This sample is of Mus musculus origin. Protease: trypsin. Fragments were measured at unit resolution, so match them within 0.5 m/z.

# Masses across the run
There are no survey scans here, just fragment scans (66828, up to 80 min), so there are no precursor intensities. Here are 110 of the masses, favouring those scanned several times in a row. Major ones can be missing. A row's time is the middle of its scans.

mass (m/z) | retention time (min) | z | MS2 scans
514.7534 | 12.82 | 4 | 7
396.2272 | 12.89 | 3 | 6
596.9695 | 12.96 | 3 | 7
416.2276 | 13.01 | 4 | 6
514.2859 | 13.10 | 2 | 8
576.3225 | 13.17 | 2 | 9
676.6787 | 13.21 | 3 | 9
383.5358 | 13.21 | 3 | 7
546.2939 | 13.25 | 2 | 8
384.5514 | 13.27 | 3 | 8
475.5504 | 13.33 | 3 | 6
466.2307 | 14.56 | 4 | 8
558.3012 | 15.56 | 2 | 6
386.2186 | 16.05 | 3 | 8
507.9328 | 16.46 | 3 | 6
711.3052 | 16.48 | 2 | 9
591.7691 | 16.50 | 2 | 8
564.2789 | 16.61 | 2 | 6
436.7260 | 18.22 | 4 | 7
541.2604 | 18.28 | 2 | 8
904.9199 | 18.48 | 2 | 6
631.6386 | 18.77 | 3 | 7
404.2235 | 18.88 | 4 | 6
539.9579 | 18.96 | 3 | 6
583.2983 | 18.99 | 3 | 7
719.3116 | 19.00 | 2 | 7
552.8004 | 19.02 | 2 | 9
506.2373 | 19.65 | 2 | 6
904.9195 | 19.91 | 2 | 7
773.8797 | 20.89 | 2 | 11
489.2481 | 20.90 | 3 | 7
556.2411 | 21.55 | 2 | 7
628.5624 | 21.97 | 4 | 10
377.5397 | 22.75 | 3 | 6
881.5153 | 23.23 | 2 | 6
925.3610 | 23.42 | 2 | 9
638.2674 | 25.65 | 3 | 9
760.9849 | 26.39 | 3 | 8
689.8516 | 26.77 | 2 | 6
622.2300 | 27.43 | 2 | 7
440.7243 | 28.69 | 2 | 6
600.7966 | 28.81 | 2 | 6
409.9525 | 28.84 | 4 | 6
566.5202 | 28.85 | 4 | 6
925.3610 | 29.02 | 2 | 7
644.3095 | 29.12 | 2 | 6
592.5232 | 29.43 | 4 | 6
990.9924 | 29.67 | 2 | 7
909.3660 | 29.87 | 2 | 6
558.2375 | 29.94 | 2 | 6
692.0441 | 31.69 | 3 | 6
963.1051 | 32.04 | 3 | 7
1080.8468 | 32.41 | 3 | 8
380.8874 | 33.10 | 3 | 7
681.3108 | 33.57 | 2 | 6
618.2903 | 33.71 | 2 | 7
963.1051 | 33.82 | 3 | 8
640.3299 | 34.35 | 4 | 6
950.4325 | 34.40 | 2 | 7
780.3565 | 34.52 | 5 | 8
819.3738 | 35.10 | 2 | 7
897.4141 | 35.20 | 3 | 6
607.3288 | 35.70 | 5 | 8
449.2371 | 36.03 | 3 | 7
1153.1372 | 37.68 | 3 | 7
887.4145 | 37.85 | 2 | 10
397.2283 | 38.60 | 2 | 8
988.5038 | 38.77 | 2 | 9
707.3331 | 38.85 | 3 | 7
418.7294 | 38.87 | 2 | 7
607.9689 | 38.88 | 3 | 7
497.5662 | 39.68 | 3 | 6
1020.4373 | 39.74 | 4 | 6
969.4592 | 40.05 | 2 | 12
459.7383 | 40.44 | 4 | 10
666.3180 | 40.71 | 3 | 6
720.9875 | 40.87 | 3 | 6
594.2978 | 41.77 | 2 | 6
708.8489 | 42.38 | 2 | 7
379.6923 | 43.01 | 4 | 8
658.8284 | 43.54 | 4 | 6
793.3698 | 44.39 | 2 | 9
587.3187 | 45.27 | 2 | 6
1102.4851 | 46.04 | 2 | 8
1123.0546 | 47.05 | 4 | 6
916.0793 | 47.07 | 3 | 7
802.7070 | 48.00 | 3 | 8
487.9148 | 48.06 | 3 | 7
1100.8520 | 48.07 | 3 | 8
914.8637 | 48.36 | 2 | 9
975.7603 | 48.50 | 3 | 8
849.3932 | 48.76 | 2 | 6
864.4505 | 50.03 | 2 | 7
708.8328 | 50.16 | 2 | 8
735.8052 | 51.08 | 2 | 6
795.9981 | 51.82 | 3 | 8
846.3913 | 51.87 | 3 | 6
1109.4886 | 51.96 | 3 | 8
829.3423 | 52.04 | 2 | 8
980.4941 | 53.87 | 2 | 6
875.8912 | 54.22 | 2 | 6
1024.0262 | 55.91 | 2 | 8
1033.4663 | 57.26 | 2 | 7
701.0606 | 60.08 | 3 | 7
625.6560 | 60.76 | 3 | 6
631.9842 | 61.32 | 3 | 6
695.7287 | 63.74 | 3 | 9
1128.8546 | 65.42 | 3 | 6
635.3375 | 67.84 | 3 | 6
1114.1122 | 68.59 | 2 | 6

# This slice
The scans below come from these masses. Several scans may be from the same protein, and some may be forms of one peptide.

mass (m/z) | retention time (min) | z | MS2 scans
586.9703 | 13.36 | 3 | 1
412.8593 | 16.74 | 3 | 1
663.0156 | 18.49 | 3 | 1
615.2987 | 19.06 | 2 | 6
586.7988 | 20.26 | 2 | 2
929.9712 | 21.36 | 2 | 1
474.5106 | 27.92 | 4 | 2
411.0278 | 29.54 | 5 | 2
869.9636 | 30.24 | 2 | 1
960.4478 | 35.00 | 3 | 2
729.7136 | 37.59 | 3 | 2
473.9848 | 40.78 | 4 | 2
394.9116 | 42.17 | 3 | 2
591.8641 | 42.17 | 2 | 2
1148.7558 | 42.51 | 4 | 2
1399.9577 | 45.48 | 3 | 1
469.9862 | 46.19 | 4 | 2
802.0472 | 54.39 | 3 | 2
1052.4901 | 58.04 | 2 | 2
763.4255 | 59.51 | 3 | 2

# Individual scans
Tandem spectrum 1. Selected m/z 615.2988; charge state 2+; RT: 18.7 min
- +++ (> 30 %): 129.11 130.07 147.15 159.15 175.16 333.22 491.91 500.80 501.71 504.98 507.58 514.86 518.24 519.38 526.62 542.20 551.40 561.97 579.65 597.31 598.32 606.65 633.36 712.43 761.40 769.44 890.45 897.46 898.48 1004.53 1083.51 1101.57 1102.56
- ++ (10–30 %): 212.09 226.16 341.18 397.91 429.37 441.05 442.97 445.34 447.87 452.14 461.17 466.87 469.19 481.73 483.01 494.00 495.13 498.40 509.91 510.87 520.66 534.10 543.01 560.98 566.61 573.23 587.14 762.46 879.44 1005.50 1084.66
Top hit: KPNEGADGQWK - almost certain, 99%
Assigned peaks: 129.11 is y1-H2O+ | 147.15 is y1+ | 159.15 is W immonium | 226.16 is b2+ | 333.22 is y2+ | 452.14 is b4-NH3+ | 461.17 is y3+ | 469.19 is b4+ | 518.24 is y4+ | 551.40 is y10++ | 597.31 is b6+ | 606.65 is precursor-H2O++ | 633.36 is y5+ | 712.43 is b7+ | 761.40 is y7+ | 769.44 is b8+ | 879.44 is b9-H2O+ | 890.45 is y8+ | 897.46 is b9+ | 898.48 is b9+ 13C | 1004.53 is y9+ | 1005.50 is y9+ 13C | 1083.51 is b10+ | 1084.66 is b10+ 13C | 1101.57 is y10+ | 1102.56 is y10+ 13C

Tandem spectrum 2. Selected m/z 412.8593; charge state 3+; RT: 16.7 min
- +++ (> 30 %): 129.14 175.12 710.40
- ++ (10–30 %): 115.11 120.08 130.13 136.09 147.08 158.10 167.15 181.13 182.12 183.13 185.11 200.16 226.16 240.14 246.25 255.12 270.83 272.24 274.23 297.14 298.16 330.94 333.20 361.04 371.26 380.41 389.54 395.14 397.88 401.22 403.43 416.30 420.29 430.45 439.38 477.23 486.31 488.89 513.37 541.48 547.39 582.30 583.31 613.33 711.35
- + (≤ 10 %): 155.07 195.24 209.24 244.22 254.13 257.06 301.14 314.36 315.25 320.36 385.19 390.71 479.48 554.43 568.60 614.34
Top hit: EMVRDEGSSAR - almost certain, 99%
Assigned peaks: 175.12 is y1+ | 246.25 is y2+ | 333.20 is y3+ | 420.29 is y4+ | 439.38 is y8++ | 477.23 is y5+ | 488.89 is y9++ | 554.43 is y10++

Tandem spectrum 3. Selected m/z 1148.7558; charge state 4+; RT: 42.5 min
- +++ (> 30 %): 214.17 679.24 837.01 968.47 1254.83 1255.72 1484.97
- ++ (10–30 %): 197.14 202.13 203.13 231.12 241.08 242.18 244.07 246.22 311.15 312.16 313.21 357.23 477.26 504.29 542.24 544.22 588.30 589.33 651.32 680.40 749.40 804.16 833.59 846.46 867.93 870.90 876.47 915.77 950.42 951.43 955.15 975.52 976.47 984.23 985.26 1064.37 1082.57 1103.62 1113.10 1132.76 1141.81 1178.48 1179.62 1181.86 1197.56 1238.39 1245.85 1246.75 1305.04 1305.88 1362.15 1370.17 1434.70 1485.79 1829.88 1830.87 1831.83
Top hit: QISYNC(cam)SDLDQSNVTEETPEGEEHPVADTENKENEVEEVK - highly likely, 90%
Assigned peaks: 214.17 is a2+ | 242.18 is b2+ | 246.22 is y2+ | 311.15 is b3-H2O+ | 312.16 is b3-NH3+ | 357.23 is y3-H2O+ | 504.29 is y4+ | 588.30 is b5-H2O+ | 589.33 is b5-NH3+ | 749.40 is b6-NH3+ | 837.01 is y22+++ | 846.46 is y7+ | 950.42 is b8-H2O+ | 968.47 is b8+ | 975.52 is y8+ | 976.47 is y8+ 13C | 984.23 is y17++ or y26-H2O+++ | 1064.37 is b9-NH3+ | 1103.62 is y9+ | 1113.10 is y19++ | 1141.81 is y20++ | 1178.48 is b10-H2O+ | 1254.83 is y22++ | 1484.97 is y26++ | 1829.88 is y16+ | 1830.87 is y16+ 13C

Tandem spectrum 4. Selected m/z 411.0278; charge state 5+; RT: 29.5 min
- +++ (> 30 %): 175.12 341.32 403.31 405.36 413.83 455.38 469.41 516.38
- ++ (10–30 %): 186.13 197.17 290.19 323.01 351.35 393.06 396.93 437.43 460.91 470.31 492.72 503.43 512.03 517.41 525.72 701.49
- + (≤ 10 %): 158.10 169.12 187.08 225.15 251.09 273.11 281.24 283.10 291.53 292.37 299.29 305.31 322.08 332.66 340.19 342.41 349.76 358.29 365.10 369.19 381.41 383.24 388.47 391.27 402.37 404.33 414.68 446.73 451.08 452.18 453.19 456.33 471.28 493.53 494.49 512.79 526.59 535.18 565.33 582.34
Top hit: VGRRPDQQLQGDGKLIDR - almost certain, 99%
Assigned peaks: 158.10 is y1-NH3+ | 175.12 is y1+ | 290.19 is y2+ | 323.01 is y5++ | 341.32 is b6++ | 351.35 is y6++ or b9+++ | 403.31 is y3+ | 404.33 is y3+ 13C | 405.36 is b7++ | 437.43 is y8++ | 469.41 is b4+ or b8++ | 516.38 is y4+ | 517.41 is y4+ 13C | 525.72 is b9++ | 701.49 is y6+

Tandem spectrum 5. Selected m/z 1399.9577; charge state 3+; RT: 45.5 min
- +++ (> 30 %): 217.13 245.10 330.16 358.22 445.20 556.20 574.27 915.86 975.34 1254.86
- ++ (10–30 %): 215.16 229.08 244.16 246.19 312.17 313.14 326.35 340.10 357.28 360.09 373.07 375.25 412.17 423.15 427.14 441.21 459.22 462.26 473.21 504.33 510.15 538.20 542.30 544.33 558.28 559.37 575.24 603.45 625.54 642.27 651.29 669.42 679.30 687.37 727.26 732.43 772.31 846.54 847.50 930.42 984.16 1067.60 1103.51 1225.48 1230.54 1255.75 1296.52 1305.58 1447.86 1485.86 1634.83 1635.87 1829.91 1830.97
Top hit: DELTDLDQSNVTEETPEGEEHPVADTENKENEVEEVK - almost certain, 99%
Assigned peaks: 217.13 is a2+ | 245.10 is b2+ | 246.19 is y2+ | 330.16 is a3+ | 340.10 is b3-H2O+ | 357.28 is y3-H2O+ | 358.22 is b3+ | 375.25 is y3+ | 441.21 is b4-H2O+ | 459.22 is b4+ | 504.33 is y4+ | 556.20 is b5-H2O+ | 574.27 is b5+ | 575.24 is b5+ 13C | 603.45 is y5+ | 669.42 is b6-H2O+ | 687.37 is b6+ | 732.43 is y6+ | 846.54 is y7+ | 847.50 is y7+ 13C | 915.86 is y16++ | 930.42 is b8+ | 975.34 is y8+ | 984.16 is y17++ or y26-H2O+++ | 1103.51 is y9+ or a10+ | 1230.54 is b11+ | 1254.86 is y22++ | 1305.58 is y23++ | 1447.86 is y12+ | 1634.83 is y29++ | 1829.91 is y16+ | 1830.97 is y16+ 13C

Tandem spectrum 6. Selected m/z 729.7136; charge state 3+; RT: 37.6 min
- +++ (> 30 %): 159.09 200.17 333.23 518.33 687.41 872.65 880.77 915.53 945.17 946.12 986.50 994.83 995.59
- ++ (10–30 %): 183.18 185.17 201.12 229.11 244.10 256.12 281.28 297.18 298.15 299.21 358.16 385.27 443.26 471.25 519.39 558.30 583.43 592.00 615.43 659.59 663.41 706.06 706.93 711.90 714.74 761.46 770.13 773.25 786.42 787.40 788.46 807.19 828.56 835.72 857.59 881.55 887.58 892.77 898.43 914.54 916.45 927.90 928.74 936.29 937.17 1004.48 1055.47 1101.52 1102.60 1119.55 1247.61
Against scan 1, this peptide measures about 957.54 Da heavier. Shared peaks include that scan's y2+, y4+, y7+, y9+ and y10+.
Top hit: AKVEFNIRKPNEGADGQWK - almost certain, 99%
Assigned peaks: 159.09 is W immonium | 183.18 is b2-NH3+ | 200.17 is b2+ | 281.28 is b3-H2O+ | 299.21 is b3+ | 333.23 is y2+ | 443.26 is y3-H2O+ | 518.33 is y4+ | 558.30 is b5-NH3+ | 583.43 is b10-H2O++ | 761.46 is y7+ | 807.19 is y14++ | 835.72 is b15++ | 880.77 is y15++ | 927.90 is b17++ | 945.17 is y16++ | 994.83 is y17++ | 1004.48 is y9+ | 1101.52 is y10+ | 1102.60 is y10+ 13C

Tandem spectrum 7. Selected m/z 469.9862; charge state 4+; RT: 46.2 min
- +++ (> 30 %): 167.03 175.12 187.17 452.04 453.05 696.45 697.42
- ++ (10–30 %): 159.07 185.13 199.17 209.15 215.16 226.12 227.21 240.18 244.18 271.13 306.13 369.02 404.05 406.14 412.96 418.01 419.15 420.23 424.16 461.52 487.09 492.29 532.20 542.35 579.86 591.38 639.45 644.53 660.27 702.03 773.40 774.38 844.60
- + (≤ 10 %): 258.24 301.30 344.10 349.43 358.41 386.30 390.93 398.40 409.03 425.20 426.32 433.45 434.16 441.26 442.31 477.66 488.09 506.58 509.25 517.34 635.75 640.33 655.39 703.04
Top hit: EMTLDEWKAIQNKDR - almost certain, 99%
Assigned peaks: 159.07 is W immonium | 175.12 is y1+ | 344.10 is b3-H2O+ | 487.09 is y8++ | 517.34 is b8++ | 532.20 is y4+ | 579.86 is y9++ | 644.53 is y10++ | 660.27 is y5+ | 702.03 is y11++ | 773.40 is y6+

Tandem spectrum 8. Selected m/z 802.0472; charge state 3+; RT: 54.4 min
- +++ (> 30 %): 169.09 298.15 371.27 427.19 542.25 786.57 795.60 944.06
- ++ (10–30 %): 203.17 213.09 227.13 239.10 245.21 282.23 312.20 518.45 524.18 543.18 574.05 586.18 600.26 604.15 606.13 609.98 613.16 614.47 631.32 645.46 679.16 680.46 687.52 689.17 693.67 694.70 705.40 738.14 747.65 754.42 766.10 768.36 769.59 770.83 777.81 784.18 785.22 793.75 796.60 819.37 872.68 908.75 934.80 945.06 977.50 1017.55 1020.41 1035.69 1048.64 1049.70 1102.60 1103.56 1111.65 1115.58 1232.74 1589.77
Top hit: GSRTDKSSASAPDVDDPEAFPALA - highly likely, 90%
Assigned peaks: 203.17 is y2+ | 371.27 is y4+ | 518.45 is y5+ | 606.13 is b18+++ | 645.46 is b6+ | 680.46 is b14++ | 738.14 is b15++ | 754.42 is y22+++ | 786.57 is b16-H2O++ | 795.60 is b16++ | 819.37 is b8+ | 908.75 is b18++ | 944.06 is b19++ | 977.50 is b10+ | 1017.55 is b20++ | 1048.64 is b11+ | 1589.77 is b16+

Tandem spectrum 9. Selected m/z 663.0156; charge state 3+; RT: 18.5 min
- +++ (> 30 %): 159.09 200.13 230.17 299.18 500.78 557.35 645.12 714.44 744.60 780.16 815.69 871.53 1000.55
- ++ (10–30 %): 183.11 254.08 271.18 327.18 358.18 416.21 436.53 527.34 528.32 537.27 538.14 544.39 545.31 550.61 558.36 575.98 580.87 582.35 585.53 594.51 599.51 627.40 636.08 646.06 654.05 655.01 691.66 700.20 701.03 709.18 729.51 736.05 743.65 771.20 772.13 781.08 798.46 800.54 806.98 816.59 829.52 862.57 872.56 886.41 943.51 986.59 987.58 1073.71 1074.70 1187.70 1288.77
Top hit: SAAQAAAQTNSN(deam)AAGKQLRK - almost certain, 98%
Assigned peaks: 159.09 is b2+ | 230.17 is b3+ | 358.18 is b4+ | 416.21 is y3+ | 436.53 is y8++ | 527.34 is y4-NH3+ | 537.27 is y10++ | 544.39 is y4+ | 585.53 is b13-H2O++ or y11-H2O++ | 594.51 is y11++ or b13++ | 645.12 is y12++ | 709.18 is y13++ | 729.51 is y6+ | 744.60 is y14++ | 780.16 is y15++ | 800.54 is y7+ | 815.69 is y16++ | 871.53 is y8+ | 872.56 is y8+ 13C | 986.59 is y9+ | 987.58 is y9+ 13C | 1073.71 is y10+ | 1074.70 is y10+ 13C | 1187.70 is y11+ | 1288.77 is y12+

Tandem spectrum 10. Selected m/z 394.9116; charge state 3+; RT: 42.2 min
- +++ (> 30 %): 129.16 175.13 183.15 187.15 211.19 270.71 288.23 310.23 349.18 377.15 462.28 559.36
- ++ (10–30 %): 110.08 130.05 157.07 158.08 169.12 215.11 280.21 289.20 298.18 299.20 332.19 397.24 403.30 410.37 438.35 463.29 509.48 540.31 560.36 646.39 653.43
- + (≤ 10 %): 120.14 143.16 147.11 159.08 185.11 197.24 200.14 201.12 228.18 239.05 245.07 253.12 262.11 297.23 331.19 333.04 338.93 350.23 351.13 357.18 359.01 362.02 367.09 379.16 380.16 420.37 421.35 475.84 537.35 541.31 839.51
Top hit: KVPLVSPISSR - almost certain, 99%
Assigned peaks: 175.13 is y1+ | 200.14 is a2+ | 211.19 is b2-NH3+ | 228.18 is b2+ | 245.07 is y2-NH3+ | 262.11 is y2+ | 280.21 is y5++ | 297.23 is a3+ | 331.19 is y3-H2O+ | 332.19 is y3-NH3+ | 349.18 is y3+ | 350.23 is y3+ 13C | 410.37 is a4+ | 420.37 is b4-H2O+ | 438.35 is b4+ | 462.28 is y4+ | 463.29 is y4+ 13C | 537.35 is b5+ | 559.36 is y5+ | 560.36 is y5+ 13C | 646.39 is y6+

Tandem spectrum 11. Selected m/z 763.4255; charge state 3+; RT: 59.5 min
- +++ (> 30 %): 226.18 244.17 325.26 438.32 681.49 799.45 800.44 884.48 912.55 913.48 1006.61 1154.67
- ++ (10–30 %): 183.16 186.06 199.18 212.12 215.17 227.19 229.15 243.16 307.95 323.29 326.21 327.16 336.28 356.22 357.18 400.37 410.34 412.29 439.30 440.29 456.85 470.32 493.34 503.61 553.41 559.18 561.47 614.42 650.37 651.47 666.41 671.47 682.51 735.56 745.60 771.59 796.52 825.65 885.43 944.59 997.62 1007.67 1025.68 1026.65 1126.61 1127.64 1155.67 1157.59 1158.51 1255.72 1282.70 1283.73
Top hit: RITNEGQILEQPLDPNLIPK - almost certain, 99%
Assigned peaks: 226.18 is y2-H2O+ | 243.16 is b4++ | 244.17 is y2+ | 307.95 is b5++ | 336.28 is b6++ | 400.37 is b7++ | 456.85 is b8++ | 470.32 is y4+ | 614.42 is b5+ | 671.47 is b6+ | 681.49 is y6+ | 682.51 is y6+ 13C | 745.60 is y13++ | 796.52 is y7+ | 799.45 is b7+ | 800.44 is b7+ 13C | 912.55 is b8+ | 913.48 is b8+ 13C | 997.62 is a9+ | 1006.61 is y9+ | 1007.67 is y9+ 13C | 1025.68 is b9+ | 1026.65 is b9+ 13C | 1154.67 is b10+ | 1155.67 is b10+ 13C | 1282.70 is b11+ | 1283.73 is b11+ 13C

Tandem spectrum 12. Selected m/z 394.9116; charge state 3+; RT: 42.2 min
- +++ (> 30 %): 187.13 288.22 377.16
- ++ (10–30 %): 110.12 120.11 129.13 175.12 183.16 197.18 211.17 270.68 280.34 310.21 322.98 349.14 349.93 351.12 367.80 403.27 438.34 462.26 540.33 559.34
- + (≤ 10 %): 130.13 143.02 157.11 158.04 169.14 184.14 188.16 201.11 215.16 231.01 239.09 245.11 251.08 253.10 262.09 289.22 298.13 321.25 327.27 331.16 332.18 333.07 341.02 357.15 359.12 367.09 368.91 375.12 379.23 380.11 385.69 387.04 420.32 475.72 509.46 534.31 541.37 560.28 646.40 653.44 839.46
The same precursor as scan 10 and at about the same time. Shared peaks include that scan's b4+, y1+, y2+, y3+, y4+, y5+, y5++ and y6+.
Top hit: KVPLVSPISSR - almost certain, 99%
Assigned peaks: 157.11 is y1-H2O+ | 175.12 is y1+ | 211.17 is b2-NH3+ | 245.11 is y2-NH3+ | 262.09 is y2+ | 280.34 is y5++ | 331.16 is y3-H2O+ | 332.18 is y3-NH3+ | 349.14 is y3+ | 420.32 is b4-H2O+ | 438.34 is b4+ | 462.26 is y4+ | 559.34 is y5+ | 560.28 is y5+ 13C | 646.40 is y6+

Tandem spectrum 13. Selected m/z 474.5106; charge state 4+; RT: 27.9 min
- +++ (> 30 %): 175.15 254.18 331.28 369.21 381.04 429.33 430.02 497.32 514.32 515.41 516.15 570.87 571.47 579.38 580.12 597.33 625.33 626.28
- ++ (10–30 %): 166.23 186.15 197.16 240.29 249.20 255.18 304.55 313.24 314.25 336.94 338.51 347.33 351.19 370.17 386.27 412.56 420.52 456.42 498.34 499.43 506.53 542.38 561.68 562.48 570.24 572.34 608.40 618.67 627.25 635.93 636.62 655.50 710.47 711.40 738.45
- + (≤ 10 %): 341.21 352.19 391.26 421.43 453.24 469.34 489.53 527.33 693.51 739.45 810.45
Top hit: RPDQQLQGDGKLIDRR - almost certain, 99%
Assigned peaks: 175.15 is y1+ | 249.20 is b4++ | 254.18 is b2+ | 313.24 is y2-H2O+ or b5++ | 331.28 is y2+ | 341.21 is a3+ | 351.19 is b3-H2O+ | 369.21 is b3+ | 370.17 is b3+ 13C | 497.32 is b4+ | 498.34 is b4+ 13C | 515.41 is y9++ | 579.38 is y10++ | 625.33 is b5+ | 626.28 is b5+ 13C | 635.93 is y11++ | 738.45 is b6+ | 739.45 is b6+ 13C

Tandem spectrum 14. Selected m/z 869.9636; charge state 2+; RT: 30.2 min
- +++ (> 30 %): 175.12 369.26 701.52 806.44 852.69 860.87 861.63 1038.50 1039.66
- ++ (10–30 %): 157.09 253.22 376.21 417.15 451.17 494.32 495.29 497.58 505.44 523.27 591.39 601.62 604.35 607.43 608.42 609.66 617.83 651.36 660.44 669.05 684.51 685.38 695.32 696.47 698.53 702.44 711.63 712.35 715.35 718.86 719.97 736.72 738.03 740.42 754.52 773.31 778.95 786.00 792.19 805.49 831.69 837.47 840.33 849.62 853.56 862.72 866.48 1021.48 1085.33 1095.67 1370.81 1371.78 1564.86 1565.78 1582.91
Top hit: RPDQQLQGDGKLIDR - almost certain, 99%
Assigned peaks: 157.09 is y1-H2O+ | 175.12 is y1+ | 369.26 is b3+ | 607.43 is b5-H2O+ | 669.05 is b12++ | 684.51 is y6-NH3+ | 701.52 is y6+ | 702.44 is y6+ 13C | 792.19 is y14++ | 860.87 is precursor-H2O++ | 866.48 is b7+ | 1021.48 is b9-NH3+ | 1038.50 is b9+ | 1039.66 is b9+ 13C | 1095.67 is b10+ | 1370.81 is y12+ | 1371.78 is y12+ 13C | 1564.86 is b14+ | 1565.78 is b14+ 13C | 1582.91 is y14+

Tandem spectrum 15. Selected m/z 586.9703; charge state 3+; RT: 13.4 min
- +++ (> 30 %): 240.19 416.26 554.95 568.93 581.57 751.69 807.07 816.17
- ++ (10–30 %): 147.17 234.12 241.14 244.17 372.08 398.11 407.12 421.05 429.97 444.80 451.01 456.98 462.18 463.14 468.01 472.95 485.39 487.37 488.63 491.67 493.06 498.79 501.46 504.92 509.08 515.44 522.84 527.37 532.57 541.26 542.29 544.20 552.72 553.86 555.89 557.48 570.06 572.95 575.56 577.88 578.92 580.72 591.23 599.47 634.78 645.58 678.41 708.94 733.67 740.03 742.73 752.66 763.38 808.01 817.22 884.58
Top hit: KAGKTEQDDNQKPTAK - almost certain, 99%
Assigned peaks: 147.17 is y1+ | 240.19 is b3-NH3+ | 416.26 is y4+ | 429.97 is b8++ | 487.37 is b9++ | 527.37 is y5-NH3+ | 544.20 is y5+ or b10++ | 572.95 is y10++ | 751.69 is y13++ | 807.07 is b15++ | 816.17 is y15++

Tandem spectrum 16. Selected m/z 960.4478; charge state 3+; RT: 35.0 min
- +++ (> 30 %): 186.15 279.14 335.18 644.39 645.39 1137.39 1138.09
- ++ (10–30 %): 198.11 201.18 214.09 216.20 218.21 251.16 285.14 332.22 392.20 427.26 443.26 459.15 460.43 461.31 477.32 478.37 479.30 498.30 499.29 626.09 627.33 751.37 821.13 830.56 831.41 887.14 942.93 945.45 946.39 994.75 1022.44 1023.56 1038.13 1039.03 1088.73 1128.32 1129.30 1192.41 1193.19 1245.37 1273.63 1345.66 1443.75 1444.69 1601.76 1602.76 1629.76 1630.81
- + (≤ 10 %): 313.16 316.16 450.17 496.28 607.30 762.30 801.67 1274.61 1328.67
Top hit: YDLSQPTSSQGEEERQVDSVPSQNAK - almost certain, 99%
Assigned peaks: 201.18 is y2-NH3+ | 218.21 is y2+ | 251.16 is a2+ | 279.14 is b2+ | 332.22 is y3+ | 392.20 is b3+ | 443.26 is y4-NH3+ | 460.43 is y4+ | 461.31 is b4-H2O+ | 479.30 is b4+ | 607.30 is b5+ | 644.39 is y6+ | 645.39 is y6+ 13C | 830.56 is y8+ | 831.41 is y8+ 13C | 887.14 is y16++ | 945.45 is y9+ | 946.39 is y9+ 13C | 994.75 is y18++ | 1038.13 is y19++ | 1088.73 is y20++ | 1137.39 is y21++ | 1328.67 is y12+

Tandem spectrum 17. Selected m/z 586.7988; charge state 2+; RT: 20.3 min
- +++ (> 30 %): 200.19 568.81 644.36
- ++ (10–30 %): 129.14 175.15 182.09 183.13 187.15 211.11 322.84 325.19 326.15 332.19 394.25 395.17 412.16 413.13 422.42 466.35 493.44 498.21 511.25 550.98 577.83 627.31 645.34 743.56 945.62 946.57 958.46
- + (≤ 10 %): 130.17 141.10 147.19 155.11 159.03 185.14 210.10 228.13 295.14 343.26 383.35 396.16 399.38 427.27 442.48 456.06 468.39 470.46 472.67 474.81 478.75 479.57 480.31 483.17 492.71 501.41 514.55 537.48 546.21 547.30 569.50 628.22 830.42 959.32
Against scan 16, the neutral mass is about 1706.74 Da lighter. The peaks in common include scan 16's y3+, y6+, y8+ and y9+.
Top hit: QVDSVPSQNAK - almost certain, 99%
Assigned peaks: 129.14 is y1-H2O+ | 147.19 is y1+ | 200.19 is a2+ | 210.10 is b2-H2O+ | 211.11 is b2-NH3+ | 228.13 is b2+ | 322.84 is y6++ | 325.19 is b3-H2O+ | 332.19 is y3+ | 343.26 is b3+ | 412.16 is b4-H2O+ | 413.13 is b4-NH3+ | 511.25 is b5-H2O+ | 547.30 is y5+ | 577.83 is precursor-H2O++ | 627.31 is y6-NH3+ | 644.36 is y6+ | 645.34 is y6+ 13C | 743.56 is y7+ | 830.42 is y8+ | 945.62 is y9+ | 946.57 is y9+ 13C

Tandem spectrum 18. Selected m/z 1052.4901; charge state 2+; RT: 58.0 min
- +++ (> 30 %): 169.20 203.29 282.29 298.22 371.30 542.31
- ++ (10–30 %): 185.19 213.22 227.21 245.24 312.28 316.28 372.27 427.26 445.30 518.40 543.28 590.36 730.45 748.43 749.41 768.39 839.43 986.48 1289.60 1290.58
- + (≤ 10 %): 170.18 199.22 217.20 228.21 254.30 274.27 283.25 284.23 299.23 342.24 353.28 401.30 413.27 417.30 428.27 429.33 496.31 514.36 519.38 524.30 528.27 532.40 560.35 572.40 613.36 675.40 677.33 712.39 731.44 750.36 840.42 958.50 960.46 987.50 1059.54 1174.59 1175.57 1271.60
Compared with scan 8, the neutral mass is about 300.15 Da lighter. The peaks in common include scan 8's y2+, y4+ and y5+. Moved by the same mass: scan 8's b10+ to 677.33 (b7+ here), b11+ to 748.43 (b8+ here), b16+ to 1289.60 (b13+ here).
Top hit: TDKSSASAPDVDDPEAFPALA - almost certain, 99%
Assigned peaks: 185.19 is y2-H2O+ | 199.22 is b2-H2O+ | 203.29 is y2+ | 217.20 is b2+ | 274.27 is y3+ | 353.28 is y4-H2O+ | 371.30 is y4+ | 372.27 is y4+ 13C | 518.40 is y5+ | 590.36 is b6+ | 677.33 is b7+ | 730.45 is b8-H2O+ | 748.43 is b8+ | 749.41 is b8+ 13C | 960.46 is b10+ | 1059.54 is b11+ | 1174.59 is b12+ | 1175.57 is b12+ 13C | 1271.60 is b13-H2O+ | 1289.60 is b13+ | 1290.58 is b13+ 13C

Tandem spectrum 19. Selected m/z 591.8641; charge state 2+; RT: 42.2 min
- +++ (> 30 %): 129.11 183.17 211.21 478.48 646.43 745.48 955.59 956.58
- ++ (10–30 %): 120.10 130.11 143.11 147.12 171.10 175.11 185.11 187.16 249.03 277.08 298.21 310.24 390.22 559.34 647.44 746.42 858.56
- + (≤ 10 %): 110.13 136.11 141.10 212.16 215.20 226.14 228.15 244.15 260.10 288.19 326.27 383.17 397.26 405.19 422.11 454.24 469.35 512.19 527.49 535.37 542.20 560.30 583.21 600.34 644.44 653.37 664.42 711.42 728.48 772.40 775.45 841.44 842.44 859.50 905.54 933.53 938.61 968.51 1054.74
Same neutral mass as scan 10, in a different charge state and at about the same time. Recurring here: that scan's b2+, y1+, y5+ and y6+.
Top hit: KVPLVSPISSR - almost certain, 99%
Assigned peaks: 175.11 is y1+ | 211.21 is b2-NH3+ | 228.15 is b2+ | 244.15 is y2-H2O+ | 469.35 is y9-H2O++ | 478.48 is y9++ | 559.34 is y5+ | 560.30 is y5+ 13C | 646.43 is y6+ | 647.44 is y6+ 13C | 728.48 is y7-NH3+ | 745.48 is y7+ | 746.42 is y7+ 13C | 841.44 is y8-NH3+ | 858.56 is y8+ | 859.50 is y8+ 13C | 938.61 is y9-NH3+ | 955.59 is y9+ | 956.58 is y9+ 13C | 1054.74 is y10+

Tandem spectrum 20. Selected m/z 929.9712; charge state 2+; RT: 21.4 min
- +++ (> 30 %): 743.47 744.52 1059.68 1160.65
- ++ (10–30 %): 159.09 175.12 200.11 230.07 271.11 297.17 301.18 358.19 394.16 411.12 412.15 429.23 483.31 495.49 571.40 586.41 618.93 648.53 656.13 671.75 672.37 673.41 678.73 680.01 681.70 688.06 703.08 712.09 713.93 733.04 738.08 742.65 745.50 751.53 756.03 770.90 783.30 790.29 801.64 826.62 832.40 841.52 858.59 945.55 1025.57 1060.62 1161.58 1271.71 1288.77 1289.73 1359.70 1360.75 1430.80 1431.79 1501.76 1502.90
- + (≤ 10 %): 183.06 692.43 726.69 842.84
Compared with scan 9, the neutral mass is about 128.10 Da lighter. The peaks in common include that scan's b2+, b3+ and b4+. Shifted by that mass: that scan's y7+ to 672.37 (y6+ here), y8+ to 743.47 (y7+ here), y9+ to 858.59 (y8+ here), y10+ to 945.55 (y9+ here), y11+ to 1059.68 (y10+ here).
Top hit: SAAQAAAQTNSN(deam)AAGKQLR - highly likely, 85%; alternatively SAAQAAAQTNSNAAGKQ(deam)LR - less likely, 10%
The site of the modification is ambiguous.
Assigned peaks (best match): 159.09 is b2+ | 175.12 is y1+ | 230.07 is b3+ | 358.19 is b4+ | 412.15 is b5-NH3+ | 429.23 is b5+ | 483.31 is b6-NH3+ | 571.40 is b7+ | 672.37 is y6+ | 743.47 is y7+ | 744.52 is y7+ 13C | 751.53 is y15++ | 783.30 is b9-NH3+ | 841.52 is y8-NH3+ | 858.59 is y8+ | 945.55 is y9+ | 1059.68 is y10+ | 1060.62 is y10+ 13C | 1160.65 is y11+ | 1161.58 is y11+ 13C | 1271.71 is y12-NH3+ | 1288.77 is y12+ | 1289.73 is y12+ 13C | 1359.70 is y13+ | 1360.75 is y13+ 13C | 1430.80 is y14+ | 1431.79 is y14+ 13C | 1501.76 is y15+ | 1502.90 is y15+ 13C

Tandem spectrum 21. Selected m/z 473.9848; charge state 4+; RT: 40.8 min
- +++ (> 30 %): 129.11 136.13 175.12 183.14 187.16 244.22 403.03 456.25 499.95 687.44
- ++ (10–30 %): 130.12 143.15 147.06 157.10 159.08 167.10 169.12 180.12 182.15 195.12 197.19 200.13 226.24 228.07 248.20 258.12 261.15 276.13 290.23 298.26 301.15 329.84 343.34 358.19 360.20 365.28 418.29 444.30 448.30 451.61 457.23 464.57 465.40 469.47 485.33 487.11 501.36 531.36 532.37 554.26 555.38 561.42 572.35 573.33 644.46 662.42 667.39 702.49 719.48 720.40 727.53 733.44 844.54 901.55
Compared with scan 7, the neutral mass is about 15.99 Da heavier. Shared peaks include scan 7's y1+, y4+, y8++ and y10++.
Top hit: EM(ox)TLDEWKAIQNKDR - almost certain, 98%
Assigned peaks: 159.08 is W immonium | 175.12 is y1+ | 290.23 is y2+ | 360.20 is b3-H2O+ | 418.29 is y3+ | 487.11 is y8++ | 532.37 is y4+ | 644.46 is y10++ | 844.54 is y7+

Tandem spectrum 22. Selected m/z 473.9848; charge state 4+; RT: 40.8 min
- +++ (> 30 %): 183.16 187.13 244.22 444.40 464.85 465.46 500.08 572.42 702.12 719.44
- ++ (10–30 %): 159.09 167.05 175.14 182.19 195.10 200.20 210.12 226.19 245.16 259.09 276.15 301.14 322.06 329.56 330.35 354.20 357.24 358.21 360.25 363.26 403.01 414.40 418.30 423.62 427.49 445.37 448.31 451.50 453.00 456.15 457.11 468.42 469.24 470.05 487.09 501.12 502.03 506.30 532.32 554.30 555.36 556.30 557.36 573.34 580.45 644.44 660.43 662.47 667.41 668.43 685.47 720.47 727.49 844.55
The same precursor as scan 21 and at about the same time. Shared peaks include that scan's y1+, y3+, y4+, y7+, y8++ and y10++.
Top hit: EM(ox)TLDEWKAIQNKDR - almost certain, 99%
Assigned peaks: 159.09 is W immonium | 175.14 is y1+ | 259.09 is b2-H2O+ | 418.30 is y3+ | 487.09 is y8++ | 532.32 is y4+ | 644.44 is y10++ | 660.43 is y5+ | 702.12 is y11++ | 844.55 is y7+

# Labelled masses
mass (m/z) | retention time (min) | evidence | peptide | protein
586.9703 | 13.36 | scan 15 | KAGKTEQDDNQKPTAK | Ccdc80
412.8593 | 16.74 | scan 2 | EMVRDEGSSAR | Ccdc80
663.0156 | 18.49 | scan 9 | SAAQAAAQTNSN(deam)AAGKQLRK | Serbp1
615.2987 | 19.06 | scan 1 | KPNEGADGQWK | Serbp1
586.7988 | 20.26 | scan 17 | QVDSVPSQNAK | Ccdc80
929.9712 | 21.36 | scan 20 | SAAQAAAQTNSN(deam)AAGKQLR (site uncertain) | Serbp1
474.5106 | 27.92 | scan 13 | RPDQQLQGDGKLIDRR | Serbp1
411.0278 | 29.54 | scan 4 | VGRRPDQQLQGDGKLIDR | Serbp1
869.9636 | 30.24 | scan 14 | RPDQQLQGDGKLIDR | Serbp1
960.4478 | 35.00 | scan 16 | YDLSQPTSSQGEEERQVDSVPSQNAK | Ccdc80
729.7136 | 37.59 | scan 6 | AKVEFNIRKPNEGADGQWK | Serbp1
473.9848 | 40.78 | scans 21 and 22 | EM(ox)TLDEWKAIQNKDR | Serbp1
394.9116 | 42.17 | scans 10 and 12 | KVPLVSPISSR | Ccdc80
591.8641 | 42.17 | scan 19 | KVPLVSPISSR | Ccdc80
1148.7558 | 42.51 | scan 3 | QISYNC(cam)SDLDQSNVTEETPEGEEHPVADTENKENEVEEVK | Serbp1
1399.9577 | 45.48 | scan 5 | DELTDLDQSNVTEETPEGEEHPVADTENKENEVEEVK | a variant or close relative of Serbp1
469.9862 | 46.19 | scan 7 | EMTLDEWKAIQNKDR | Serbp1
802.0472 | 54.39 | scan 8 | GSRTDKSSASAPDVDDPEAFPALA | Serbp1
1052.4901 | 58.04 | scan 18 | TDKSSASAPDVDDPEAFPALA | Serbp1
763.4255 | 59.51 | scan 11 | RITNEGQILEQPLDPNLIPK | Ccdc80

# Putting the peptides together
- Scans 1, 3, 4, 5, 6, 7, 8, 9, 13, 14, 18, 20, 21 and 22: 12 peptides of SERPINE1 mRNA-binding protein 1 (Serbp1, Q9CY58) or of its close relatives.
- Scans 2, 10, 11, 12, 15, 16, 17 and 19: 6 peptides of Coiled-coil domain-containing protein 80 (Ccdc80, Q8R2G6). These scans cover residues 37-47, 116-126, 202-221, 509-534 and 586-601 of its 949 residues.